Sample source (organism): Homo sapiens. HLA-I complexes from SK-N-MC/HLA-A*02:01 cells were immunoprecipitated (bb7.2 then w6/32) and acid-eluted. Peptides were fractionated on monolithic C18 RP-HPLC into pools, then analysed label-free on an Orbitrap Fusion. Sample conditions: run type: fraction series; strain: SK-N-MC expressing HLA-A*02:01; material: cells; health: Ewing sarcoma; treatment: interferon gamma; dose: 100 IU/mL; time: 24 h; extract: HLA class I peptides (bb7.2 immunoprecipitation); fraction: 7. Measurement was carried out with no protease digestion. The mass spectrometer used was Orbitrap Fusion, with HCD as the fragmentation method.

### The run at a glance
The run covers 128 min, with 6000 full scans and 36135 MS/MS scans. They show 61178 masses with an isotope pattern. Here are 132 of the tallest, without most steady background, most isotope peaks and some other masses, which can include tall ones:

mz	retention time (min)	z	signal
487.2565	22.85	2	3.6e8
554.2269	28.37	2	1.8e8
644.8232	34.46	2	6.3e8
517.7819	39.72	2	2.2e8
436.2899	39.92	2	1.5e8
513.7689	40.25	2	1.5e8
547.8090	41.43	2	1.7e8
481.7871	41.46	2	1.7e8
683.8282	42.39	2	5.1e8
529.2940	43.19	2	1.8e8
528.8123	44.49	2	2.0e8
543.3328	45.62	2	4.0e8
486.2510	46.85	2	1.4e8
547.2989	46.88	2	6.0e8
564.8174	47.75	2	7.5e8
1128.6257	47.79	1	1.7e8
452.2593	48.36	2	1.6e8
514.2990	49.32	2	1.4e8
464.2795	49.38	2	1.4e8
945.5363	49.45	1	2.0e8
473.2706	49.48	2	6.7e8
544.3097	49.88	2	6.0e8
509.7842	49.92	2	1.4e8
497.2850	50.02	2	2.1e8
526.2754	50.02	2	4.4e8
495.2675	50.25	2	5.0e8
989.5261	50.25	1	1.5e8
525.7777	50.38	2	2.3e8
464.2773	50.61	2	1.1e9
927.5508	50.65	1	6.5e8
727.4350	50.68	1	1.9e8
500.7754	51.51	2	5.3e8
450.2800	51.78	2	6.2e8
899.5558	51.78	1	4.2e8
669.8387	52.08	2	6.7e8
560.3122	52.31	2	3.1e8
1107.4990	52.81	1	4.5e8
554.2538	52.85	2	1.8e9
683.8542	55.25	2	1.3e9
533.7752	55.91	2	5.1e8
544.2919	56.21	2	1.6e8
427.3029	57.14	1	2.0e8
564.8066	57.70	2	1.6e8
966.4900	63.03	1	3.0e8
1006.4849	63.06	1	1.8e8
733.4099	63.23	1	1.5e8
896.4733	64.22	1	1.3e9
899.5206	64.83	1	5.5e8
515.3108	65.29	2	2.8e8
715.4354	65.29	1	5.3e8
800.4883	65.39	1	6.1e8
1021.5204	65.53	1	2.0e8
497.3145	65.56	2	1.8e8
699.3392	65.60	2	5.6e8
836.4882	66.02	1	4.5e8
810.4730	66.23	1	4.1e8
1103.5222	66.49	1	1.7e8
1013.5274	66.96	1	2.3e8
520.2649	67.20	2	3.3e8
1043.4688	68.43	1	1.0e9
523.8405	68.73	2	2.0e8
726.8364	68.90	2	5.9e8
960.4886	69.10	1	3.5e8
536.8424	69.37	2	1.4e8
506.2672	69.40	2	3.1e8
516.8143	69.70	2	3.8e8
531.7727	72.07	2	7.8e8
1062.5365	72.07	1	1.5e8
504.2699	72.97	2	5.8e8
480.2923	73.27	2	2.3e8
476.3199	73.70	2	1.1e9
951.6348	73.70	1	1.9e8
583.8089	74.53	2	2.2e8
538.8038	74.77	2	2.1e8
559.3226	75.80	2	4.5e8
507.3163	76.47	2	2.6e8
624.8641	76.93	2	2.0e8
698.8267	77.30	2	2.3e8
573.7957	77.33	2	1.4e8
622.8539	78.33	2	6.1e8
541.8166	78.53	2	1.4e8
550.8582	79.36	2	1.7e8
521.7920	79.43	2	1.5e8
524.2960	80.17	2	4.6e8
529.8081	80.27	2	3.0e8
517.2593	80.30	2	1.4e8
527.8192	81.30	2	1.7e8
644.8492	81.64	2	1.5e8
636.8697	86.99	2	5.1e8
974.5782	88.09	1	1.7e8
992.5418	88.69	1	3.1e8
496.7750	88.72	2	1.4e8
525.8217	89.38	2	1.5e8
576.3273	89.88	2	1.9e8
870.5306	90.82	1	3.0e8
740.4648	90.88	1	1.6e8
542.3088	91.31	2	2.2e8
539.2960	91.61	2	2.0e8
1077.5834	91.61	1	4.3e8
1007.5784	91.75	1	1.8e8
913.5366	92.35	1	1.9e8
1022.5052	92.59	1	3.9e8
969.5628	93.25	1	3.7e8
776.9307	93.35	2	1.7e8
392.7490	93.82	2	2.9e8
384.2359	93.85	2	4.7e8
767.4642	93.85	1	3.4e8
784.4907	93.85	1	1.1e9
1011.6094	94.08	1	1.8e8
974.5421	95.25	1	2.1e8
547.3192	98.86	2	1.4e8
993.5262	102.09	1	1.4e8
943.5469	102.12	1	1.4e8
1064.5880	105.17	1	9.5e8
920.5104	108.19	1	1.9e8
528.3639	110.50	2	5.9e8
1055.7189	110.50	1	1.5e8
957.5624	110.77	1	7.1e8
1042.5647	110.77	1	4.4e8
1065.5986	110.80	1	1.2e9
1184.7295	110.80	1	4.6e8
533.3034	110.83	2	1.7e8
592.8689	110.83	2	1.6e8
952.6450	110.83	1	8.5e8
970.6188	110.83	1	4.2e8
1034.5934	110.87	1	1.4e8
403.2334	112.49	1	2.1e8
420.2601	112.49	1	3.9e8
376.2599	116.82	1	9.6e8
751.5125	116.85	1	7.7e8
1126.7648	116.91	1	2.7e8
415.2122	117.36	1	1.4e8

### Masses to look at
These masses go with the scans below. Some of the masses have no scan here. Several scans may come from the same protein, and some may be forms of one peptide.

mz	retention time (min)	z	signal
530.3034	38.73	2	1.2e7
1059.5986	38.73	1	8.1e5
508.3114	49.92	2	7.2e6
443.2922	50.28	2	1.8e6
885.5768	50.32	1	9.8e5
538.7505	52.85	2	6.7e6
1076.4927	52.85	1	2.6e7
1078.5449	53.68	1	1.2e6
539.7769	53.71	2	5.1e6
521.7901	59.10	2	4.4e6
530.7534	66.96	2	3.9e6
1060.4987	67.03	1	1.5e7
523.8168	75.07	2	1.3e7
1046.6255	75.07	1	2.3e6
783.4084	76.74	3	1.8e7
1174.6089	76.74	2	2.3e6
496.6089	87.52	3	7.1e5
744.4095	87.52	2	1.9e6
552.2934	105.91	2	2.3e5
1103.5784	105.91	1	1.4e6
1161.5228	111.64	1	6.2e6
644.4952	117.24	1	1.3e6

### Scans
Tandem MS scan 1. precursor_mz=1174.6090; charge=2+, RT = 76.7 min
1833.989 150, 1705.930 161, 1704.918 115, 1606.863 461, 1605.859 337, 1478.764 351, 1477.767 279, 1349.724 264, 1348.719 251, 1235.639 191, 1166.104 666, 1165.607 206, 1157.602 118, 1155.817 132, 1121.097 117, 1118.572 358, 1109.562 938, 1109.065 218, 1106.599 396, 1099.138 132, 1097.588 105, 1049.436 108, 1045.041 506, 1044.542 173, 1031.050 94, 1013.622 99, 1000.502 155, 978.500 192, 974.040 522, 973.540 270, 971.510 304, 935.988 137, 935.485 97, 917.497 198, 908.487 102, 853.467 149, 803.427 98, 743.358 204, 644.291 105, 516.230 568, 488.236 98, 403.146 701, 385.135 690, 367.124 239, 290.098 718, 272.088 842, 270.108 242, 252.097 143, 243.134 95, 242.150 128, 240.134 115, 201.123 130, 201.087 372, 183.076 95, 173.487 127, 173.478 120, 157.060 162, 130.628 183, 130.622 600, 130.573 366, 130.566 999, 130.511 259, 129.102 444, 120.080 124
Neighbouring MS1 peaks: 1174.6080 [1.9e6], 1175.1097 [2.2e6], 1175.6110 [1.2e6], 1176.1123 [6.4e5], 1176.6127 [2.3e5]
Candidates:
* [Acetyl]-ASSDIQVKELEKRASGQAFEL | 99%
Peak labels: 120.08 Imm-F; 183.08 b2-H2O; 201.09 b2; 242.15 int. IQ; 243.13 y2-H2O; 270.11 b3-H2O; 272.09 int. SSD-H2O; 290.10 int. SSD; 385.14 b4-H2O; 403.15 b4; 488.24 a5; 516.23 b5; 644.29 b6; 743.36 b7; 803.43 y14++; 908.49 y16-NH3++; 935.49 b17++; 935.99 b17++ isotope; 973.54 y17++; 974.04 y17++ isotope; 978.50 y9; 1000.50 b9; 1031.05 y18++; 1044.54 b19++; 1106.60 y10; 1109.07 b20++; 1109.56 y20-NH3++; 1165.61 parent-H2O++; 1166.10 parent-NH3++; 1235.64 y11; 1348.72 y12; 1349.72 y12 isotope; 1477.77 y13; 1478.76 y13 isotope; 1605.86 y14; 1606.86 y14 isotope; 1704.92 y15; 1705.93 y15 isotope

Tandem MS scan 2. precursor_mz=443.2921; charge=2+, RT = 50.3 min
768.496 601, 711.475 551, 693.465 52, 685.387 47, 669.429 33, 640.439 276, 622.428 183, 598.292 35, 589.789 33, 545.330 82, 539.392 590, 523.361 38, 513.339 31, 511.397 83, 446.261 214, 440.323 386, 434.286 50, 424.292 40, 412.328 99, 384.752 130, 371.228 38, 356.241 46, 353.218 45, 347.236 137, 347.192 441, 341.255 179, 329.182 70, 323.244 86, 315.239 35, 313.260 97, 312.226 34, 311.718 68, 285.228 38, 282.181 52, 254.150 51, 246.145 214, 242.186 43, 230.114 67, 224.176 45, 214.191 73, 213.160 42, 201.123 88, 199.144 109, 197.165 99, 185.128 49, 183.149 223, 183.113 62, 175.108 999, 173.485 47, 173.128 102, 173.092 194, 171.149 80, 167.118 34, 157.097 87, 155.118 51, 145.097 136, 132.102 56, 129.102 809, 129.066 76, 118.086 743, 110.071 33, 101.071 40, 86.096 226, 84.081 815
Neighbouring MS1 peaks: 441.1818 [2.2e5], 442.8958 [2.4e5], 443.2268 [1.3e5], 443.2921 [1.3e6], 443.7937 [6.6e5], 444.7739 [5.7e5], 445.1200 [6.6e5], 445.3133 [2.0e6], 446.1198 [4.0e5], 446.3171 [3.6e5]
Candidates:
* KIVVVTAGV | 99%
Peak labels: 84.08 Imm-K-NH3; 86.10 Imm-L/I; 101.07 int. AG-CO; 118.09 y1; 129.07 int. AG; 145.10 int. TA-CO; 157.10 y2-H2O; 171.15 int. VV-CO; 173.09 int. TA; 173.13 int. VT-CO; 175.11 y2; 183.11 int. VT-H2O; 199.14 int. VV; 201.12 int. VT; 213.16 int. IV; 214.19 a2; 224.18 b2-H2O; 230.11 int. TAG; 242.19 b2; 246.15 y3; 311.72 b6-H2O++; 312.23 int. IVV; 313.26 a3; 323.24 b3-H2O; 329.18 y4-H2O; 341.26 b3; 347.19 y4; 347.24 b7-H2O++; 356.24 b7++; 371.23 int. VVTA; 384.75 b8++; 412.33 a4; 434.29 parent-H2O++; 440.32 b4; 446.26 y5; 511.40 a5; 539.39 b5; 545.33 y6; 622.43 b6-H2O; 640.44 b6; 693.47 b7-H2O; 711.48 b7; 768.50 b8

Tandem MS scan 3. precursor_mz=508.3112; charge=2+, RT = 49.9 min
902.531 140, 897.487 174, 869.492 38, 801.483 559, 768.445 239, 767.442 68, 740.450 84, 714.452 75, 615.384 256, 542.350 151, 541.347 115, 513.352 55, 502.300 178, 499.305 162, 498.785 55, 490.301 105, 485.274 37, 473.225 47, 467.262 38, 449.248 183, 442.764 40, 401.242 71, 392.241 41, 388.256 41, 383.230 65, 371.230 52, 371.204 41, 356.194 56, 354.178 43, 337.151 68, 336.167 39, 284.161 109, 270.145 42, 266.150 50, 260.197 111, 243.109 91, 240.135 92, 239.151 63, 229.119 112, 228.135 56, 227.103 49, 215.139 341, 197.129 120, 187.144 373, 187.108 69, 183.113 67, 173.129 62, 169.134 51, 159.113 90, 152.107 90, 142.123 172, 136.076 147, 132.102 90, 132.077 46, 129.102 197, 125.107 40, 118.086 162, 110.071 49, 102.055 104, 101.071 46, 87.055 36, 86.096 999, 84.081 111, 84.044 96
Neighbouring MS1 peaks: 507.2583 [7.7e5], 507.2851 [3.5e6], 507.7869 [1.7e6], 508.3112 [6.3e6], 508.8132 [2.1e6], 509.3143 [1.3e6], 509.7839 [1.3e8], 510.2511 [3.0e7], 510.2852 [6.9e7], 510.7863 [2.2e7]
Candidates:
* LTSVINQKL | 99%
Peak labels: 84.04 Imm-Q-NH3; 84.08 Imm-K-NH3; 86.10 Imm-L/I; 87.06 Imm-N; 101.07 Imm-Q; 132.10 y1; 159.11 int. SV-CO; 187.11 int. SV; 187.14 a2; 197.13 b2-H2O; 215.14 b2; 228.14 int. IN; 243.11 int. NQ; 260.20 y2; 284.16 b3-H2O; 356.19 int. INQ; 371.20 int. NQK; 371.23 y3-NH3; 383.23 b4-H2O; 388.26 y3; 392.24 y7-H2O++; 401.24 b4; 442.76 b8++; 485.27 y4-NH3; 499.31 parent-H2O++; 502.30 y4; 615.38 y5; 714.45 y6; 801.48 y7; 902.53 y8

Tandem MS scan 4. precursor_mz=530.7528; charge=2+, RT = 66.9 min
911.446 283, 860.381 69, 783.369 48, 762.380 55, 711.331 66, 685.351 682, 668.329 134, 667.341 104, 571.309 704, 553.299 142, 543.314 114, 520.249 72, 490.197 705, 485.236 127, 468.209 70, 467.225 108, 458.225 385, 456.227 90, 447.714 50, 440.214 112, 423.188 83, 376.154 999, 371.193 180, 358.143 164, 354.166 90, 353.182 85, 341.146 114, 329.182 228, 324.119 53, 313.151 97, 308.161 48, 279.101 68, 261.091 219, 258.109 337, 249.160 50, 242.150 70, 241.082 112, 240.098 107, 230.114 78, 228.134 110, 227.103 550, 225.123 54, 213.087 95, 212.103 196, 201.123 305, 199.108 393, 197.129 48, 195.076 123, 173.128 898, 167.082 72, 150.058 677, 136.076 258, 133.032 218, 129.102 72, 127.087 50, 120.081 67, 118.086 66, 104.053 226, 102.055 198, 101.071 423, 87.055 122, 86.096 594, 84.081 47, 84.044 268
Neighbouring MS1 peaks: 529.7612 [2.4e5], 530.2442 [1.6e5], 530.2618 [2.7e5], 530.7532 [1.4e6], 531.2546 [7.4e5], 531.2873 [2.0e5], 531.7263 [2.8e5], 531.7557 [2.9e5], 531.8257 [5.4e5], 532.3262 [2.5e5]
Candidates:
* SLQELNPEM | 99%
Peak labels: 84.04 Imm-E-H2O; 86.10 Imm-L/I; 87.06 Imm-N; 101.07 Imm-Q; 102.06 Imm-E; 104.05 Imm-M; 150.06 y1; 173.13 a2; 199.11 int. PE-CO; 201.12 b2; 212.10 int. NP; 227.10 int. PE; 228.13 int. LN; 230.11 int. QE-CO; 240.10 int. QE-H2O; 242.15 int. LQ; 258.11 int. QE; 261.09 y2-H2O; 279.10 y2; 329.18 b3; 341.15 int. NPE; 353.18 int. LQE-H2O; 358.14 y3-H2O; 371.19 int. LQE; 376.15 y3; 440.21 b4-H2O; 458.23 b4; 485.24 int. QELN; 490.20 y4; 543.31 a5; 553.30 b5-H2O; 571.31 b5; 667.34 b6-H2O; 668.33 b6-NH3; 685.35 b6; 860.38 y7; 911.45 b8

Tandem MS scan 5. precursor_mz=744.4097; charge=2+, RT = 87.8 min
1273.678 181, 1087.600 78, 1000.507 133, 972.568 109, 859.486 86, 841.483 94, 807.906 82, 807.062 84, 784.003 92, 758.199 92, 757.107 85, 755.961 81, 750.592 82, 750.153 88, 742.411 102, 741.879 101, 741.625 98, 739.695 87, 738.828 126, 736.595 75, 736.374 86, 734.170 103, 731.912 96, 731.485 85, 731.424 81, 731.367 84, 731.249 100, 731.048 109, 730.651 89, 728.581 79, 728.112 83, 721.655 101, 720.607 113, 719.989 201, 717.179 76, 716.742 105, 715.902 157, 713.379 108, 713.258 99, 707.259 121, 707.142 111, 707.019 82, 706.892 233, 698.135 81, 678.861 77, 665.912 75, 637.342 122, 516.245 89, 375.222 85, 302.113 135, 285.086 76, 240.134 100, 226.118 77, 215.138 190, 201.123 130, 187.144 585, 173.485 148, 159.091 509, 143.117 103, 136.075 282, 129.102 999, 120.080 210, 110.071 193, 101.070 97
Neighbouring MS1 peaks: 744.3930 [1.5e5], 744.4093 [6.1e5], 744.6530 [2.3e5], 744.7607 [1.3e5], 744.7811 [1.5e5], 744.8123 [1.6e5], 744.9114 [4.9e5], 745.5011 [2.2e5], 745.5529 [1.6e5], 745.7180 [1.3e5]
Candidates:
* TLWDIQKDLKDL | 99%
Peak labels: 101.07 Imm-Q; 159.09 Imm-W; 187.14 a2; 215.14 b2; 375.22 y3; 516.25 b4; 637.34 y10++; 678.86 b11++; 731.42 y6; 841.48 y7-H2O; 859.49 y7; 972.57 y8; 1000.51 b8; 1087.60 y9; 1273.68 y10

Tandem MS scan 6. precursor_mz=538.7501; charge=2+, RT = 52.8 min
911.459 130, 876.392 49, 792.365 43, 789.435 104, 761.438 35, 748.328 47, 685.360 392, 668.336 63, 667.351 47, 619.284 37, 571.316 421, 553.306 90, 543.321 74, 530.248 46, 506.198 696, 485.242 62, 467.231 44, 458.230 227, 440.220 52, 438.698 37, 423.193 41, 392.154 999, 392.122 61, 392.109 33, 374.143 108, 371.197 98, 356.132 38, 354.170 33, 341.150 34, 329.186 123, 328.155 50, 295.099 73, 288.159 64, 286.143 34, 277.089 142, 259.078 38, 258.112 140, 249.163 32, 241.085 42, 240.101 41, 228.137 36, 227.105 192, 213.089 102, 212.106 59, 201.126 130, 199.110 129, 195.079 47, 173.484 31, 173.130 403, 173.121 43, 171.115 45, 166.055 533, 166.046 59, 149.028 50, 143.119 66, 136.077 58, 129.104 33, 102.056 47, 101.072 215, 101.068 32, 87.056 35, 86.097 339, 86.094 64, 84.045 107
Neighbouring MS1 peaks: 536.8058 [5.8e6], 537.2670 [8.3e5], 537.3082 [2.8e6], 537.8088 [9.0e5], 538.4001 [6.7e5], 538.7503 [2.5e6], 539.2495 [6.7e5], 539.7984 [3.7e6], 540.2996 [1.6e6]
Compared with scan 4, the neutral mass is about 15.99 Da heavier. Shared peaks include scan 4's b2, b3, b4, b5, b6 and b8. Moved by the same mass: scan 4's y1 to 166.06, y2 to 295.10, y3 to 392.15, y4 to 506.20, y7 to 876.39.
Candidates:
* SLQELNPEM[Oxidation] | 99%
Peak labels: 84.05 Imm-E-H2O; 86.10 Imm-L/I; 87.06 Imm-N; 101.07 Imm-Q; 102.06 Imm-E; 166.06 y1; 173.13 a2; 199.11 int. PE-CO; 201.13 b2; 212.11 int. NP; 227.11 int. PE; 228.14 int. LN; 240.10 int. QE-H2O; 258.11 int. QE; 277.09 y2-H2O; 295.10 y2; 328.16 y3-CH4SO; 329.19 b3; 341.15 int. NPE; 371.20 int. LQE; 374.14 y3-H2O; 392.15 y3; 440.22 b4-H2O; 458.23 b4; 485.24 int. QELN; 506.20 y4; 530.25 parent-NH3++; 543.32 a5; 553.31 b5-H2O; 571.32 b5; 619.28 y5; 667.35 b6-H2O; 668.34 b6-NH3; 685.36 b6; 748.33 y6; 876.39 y7; 911.46 b8

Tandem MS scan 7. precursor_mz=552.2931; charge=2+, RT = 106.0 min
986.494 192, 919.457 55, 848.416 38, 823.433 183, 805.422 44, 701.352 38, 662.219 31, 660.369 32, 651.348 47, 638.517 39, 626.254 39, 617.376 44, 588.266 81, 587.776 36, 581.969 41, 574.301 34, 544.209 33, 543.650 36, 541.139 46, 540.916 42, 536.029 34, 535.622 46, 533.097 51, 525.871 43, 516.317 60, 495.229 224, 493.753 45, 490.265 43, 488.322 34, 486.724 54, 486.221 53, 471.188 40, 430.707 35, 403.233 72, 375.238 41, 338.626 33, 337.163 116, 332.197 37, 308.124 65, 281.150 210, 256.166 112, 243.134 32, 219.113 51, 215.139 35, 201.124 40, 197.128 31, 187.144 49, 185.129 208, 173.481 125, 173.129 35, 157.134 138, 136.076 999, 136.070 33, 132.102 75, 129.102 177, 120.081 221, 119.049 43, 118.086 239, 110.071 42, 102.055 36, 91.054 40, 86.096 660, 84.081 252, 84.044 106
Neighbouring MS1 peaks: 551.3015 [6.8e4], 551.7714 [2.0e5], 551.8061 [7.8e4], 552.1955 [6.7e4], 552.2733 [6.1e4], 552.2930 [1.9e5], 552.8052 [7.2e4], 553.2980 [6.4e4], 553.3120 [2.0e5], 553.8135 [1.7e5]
Candidates:
* ALAFLSGYYV | 99%
Peak labels: 86.10 Imm-L/I; 118.09 y1; 120.08 Imm-F; 136.08 Imm-Y; 157.13 a2; 173.13 int. LS-CO; 185.13 b2; 201.12 int. LS; 219.11 int. AF; 256.17 b3; 281.15 y2; 308.12 int. SGY; 332.20 int. LAF; 375.24 a4; 403.23 b4; 471.19 int. SGYY; 488.32 a5; 516.32 b5; 588.27 y5; 660.37 b7; 701.35 y6; 805.42 b8-H2O; 823.43 b8; 848.42 y7; 919.46 y8; 986.49 b9

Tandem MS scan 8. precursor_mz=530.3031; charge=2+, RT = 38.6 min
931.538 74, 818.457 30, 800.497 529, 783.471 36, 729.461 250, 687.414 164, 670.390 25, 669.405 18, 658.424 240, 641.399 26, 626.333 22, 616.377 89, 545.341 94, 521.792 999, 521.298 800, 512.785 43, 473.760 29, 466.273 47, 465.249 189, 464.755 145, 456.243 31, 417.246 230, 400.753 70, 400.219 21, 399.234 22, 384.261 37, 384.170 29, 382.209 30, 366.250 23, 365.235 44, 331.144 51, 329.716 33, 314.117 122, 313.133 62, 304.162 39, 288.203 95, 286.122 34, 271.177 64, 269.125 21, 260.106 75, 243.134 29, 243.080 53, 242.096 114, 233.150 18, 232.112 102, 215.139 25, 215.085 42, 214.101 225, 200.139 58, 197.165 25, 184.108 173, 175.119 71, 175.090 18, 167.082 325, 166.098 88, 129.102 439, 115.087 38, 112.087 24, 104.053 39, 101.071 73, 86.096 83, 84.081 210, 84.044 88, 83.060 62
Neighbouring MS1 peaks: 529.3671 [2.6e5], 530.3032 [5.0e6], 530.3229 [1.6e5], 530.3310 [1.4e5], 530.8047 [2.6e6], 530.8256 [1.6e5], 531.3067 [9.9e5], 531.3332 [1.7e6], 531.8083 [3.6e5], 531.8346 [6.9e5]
Candidates:
* QMAAKLERL | 99%
Peak labels: 84.04 Imm-E-H2O; 84.08 Imm-K-NH3; 86.10 Imm-L/I; 101.07 a1; 104.05 Imm-M; 112.09 Imm-R-NH3; 200.14 int. AK; 215.14 int. LE-CO; 232.11 a2; 242.10 b2-H2O; 243.08 b2-NH3; 243.13 int. LE; 260.11 b2; 271.18 y2-NH3; 288.20 y2; 313.13 b3-H2O; 314.12 b3-NH3; 329.72 y5++; 331.14 b3; 365.24 y6++; 384.17 b4-H2O; 384.26 int. AAKL; 399.23 y3-H2O; 400.22 y3-NH3; 400.75 y7++; 417.25 y3; 456.24 b8-NH3++; 464.76 b8++; 466.27 y8++; 521.30 parent-H2O++; 521.79 parent-NH3++; 626.33 b6-NH3; 641.40 y5-NH3; 658.42 y5; 729.46 y6; 783.47 y7-NH3; 800.50 y7; 931.54 y8

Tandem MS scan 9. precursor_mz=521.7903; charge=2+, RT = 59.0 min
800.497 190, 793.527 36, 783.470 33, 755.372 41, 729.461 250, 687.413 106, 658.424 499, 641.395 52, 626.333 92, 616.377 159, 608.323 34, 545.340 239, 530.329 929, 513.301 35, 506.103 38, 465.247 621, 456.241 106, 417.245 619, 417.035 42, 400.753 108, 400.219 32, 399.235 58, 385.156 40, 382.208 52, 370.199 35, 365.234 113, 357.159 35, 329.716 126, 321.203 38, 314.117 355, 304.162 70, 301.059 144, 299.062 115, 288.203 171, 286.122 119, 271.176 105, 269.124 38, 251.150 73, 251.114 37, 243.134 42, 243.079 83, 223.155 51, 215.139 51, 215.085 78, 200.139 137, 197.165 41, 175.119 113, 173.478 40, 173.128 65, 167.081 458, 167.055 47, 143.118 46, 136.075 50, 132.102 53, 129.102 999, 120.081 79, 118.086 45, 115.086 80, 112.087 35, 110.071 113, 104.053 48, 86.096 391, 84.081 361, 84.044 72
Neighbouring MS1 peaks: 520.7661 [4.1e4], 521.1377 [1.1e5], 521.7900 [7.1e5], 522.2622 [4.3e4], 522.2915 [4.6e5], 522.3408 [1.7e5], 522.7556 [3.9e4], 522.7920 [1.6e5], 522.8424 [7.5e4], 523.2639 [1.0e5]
Against scan 8, the neutral mass is about 17.03 Da lighter. Recurring here: scan 8's y2, y3, y5, y5++, y6, y6++, y7 and y7++. Moved by the same mass, divided by the ion's charge: scan 8's b2 to 243.08, b3 to 314.12, b8++ to 456.24.
Candidates:
* [Gln->pyro-Glu]-QMAAKLERL | 99%
Peak labels: 84.04 a1; 84.08 Imm-K-NH3; 86.10 Imm-L/I; 104.05 Imm-M; 112.09 Imm-R-NH3; 132.10 y1; 200.14 int. AK; 215.09 a2; 215.14 int. LE-CO; 243.08 b2; 243.13 int. LE; 271.18 y2-NH3; 286.12 a3; 288.20 y2; 314.12 b3; 321.20 y5-NH3++; 329.72 y5++; 357.16 a4; 365.23 y6++; 385.16 b4; 399.24 y3-H2O; 400.22 y3-NH3; 400.75 y7++; 417.25 y3; 456.24 b8++; 513.30 y4-NH3; 530.33 y4; 608.32 b6-H2O; 626.33 b6; 641.40 y5-NH3; 658.42 y5; 729.46 y6; 755.37 b7; 783.47 y7-NH3; 800.50 y7

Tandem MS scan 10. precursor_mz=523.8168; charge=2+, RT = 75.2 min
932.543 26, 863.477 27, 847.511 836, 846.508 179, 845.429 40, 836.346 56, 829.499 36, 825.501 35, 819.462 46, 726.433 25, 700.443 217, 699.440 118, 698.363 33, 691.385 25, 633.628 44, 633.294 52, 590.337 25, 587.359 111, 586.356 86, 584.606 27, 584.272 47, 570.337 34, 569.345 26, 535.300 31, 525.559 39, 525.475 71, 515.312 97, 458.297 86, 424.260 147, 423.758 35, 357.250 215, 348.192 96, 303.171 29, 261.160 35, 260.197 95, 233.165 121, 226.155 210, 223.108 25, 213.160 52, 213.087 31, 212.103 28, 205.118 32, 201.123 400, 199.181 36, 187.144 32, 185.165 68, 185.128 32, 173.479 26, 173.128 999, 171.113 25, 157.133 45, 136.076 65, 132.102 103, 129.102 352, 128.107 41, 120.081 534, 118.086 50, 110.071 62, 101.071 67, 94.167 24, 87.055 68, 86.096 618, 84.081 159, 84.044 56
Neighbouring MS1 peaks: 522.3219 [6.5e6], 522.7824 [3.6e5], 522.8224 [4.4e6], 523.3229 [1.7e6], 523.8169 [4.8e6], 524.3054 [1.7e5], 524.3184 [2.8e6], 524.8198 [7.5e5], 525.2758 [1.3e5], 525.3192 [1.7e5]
Candidates:
* SLFLQTPKI | 99%
Peak labels: 84.04 Imm-Q-NH3; 84.08 Imm-K-NH3; 86.10 Imm-L/I; 101.07 Imm-Q; 120.08 Imm-F; 132.10 y1; 173.13 a2; 201.12 b2; 226.16 int. PK; 233.17 int. LF-CO; 260.20 y2; 261.16 int. LF; 348.19 b3; 357.25 y3; 423.76 y7++; 458.30 y4; 586.36 y5; 699.44 y6; 846.51 y7

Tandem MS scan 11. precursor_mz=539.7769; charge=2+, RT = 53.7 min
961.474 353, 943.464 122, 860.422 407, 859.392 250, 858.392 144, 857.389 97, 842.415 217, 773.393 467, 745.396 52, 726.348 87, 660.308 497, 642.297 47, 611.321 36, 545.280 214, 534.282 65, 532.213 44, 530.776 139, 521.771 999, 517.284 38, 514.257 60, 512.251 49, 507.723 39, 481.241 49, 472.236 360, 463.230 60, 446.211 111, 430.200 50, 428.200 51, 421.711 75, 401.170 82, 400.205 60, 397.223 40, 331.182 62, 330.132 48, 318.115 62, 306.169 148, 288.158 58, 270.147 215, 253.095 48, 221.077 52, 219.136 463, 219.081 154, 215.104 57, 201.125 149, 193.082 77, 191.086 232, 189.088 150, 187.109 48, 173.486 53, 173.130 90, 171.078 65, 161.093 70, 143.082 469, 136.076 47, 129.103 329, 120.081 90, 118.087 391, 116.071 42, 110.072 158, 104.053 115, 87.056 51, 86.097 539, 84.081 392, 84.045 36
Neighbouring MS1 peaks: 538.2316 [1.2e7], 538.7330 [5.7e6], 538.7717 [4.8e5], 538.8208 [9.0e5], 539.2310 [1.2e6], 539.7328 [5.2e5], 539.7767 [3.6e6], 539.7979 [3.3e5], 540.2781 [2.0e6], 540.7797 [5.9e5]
Candidates:
* KMADVDISTV | 99%
Peak labels: 84.08 Imm-K-NH3; 86.10 Imm-L/I; 104.05 Imm-M; 118.09 y1; 161.09 int. ST-CO; 171.08 int. ST-H2O; 187.11 int. DV-CO; 189.09 int. ST; 201.13 y2-H2O; 215.10 int. DV; 219.14 y2; 288.16 y3-H2O; 306.17 y3; 318.12 int. MAD; 330.13 int. DVD; 331.18 b3; 401.17 int. ADVD; 421.71 b8-H2O++; 428.20 b4-H2O; 446.21 b4; 472.24 b9-H2O++; 481.24 b9++; 517.28 a5; 530.78 parent-H2O++; 534.28 y5; 545.28 b5; 642.30 b6-H2O; 660.31 b6; 745.40 a7; 773.39 b7; 842.42 b8-H2O; 860.42 b8; 943.46 b9-H2O; 961.47 b9
Probable co-eluting peptide: SMMDVDHQI (2+, m/z 538.23): 219.08 b2; 397.22 y3; 512.25 y4; 611.32 y5; 726.35 y6; 857.39 y7

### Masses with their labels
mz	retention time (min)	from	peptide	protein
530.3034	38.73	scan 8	QMAAKLERL	STMN1
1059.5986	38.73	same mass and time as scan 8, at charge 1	QMAAKLERL	STMN1
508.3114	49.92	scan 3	LTSVINQKL	LDHB
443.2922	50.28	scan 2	KIVVVTAGV	LDHB
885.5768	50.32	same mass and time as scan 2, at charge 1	KIVVVTAGV	LDHB
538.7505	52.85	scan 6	SLQELNPEM[Oxidation]	LDHB
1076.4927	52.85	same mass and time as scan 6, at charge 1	SLQELNPEM[Oxidation]	LDHB
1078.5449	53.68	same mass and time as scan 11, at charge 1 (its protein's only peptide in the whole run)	KMADVDISTV	LOXHD1 (rests on one peptide)
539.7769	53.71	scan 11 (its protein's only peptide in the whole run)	KMADVDISTV	LOXHD1 (rests on one peptide)
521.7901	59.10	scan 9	[Gln->pyro-Glu]-QMAAKLERL	STMN1
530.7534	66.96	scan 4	SLQELNPEM	LDHB
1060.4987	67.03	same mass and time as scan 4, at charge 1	SLQELNPEM	LDHB
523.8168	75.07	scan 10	SLFLQTPKI	LDHB
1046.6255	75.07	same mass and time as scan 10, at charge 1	SLFLQTPKI	LDHB
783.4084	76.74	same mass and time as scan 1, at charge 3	[Acetyl]-ASSDIQVKELEKRASGQAFEL	STMN1
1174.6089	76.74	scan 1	[Acetyl]-ASSDIQVKELEKRASGQAFEL	STMN1
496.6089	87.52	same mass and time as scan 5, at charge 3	TLWDIQKDLKDL	LDHB
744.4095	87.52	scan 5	TLWDIQKDLKDL	LDHB
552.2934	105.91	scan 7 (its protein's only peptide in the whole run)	ALAFLSGYYV	TMEM101 (rests on one peptide)
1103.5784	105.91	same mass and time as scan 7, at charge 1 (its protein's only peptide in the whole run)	ALAFLSGYYV	TMEM101 (rests on one peptide)
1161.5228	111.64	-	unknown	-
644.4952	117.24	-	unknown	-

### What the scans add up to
- Scans 1, 8 and 9: 2 peptides of Stathmin (STMN1, P16949). These scans cover residues 2-22 and 115-123 of its 149 residues.
- Scans 2, 3, 4, 5, 6 and 10: 5 peptides of L-lactate dehydrogenase B chain (LDHB, P07195). These scans cover residues 70-78, 91-99, 211-219, 301-309 and 323-334 of its 334 residues.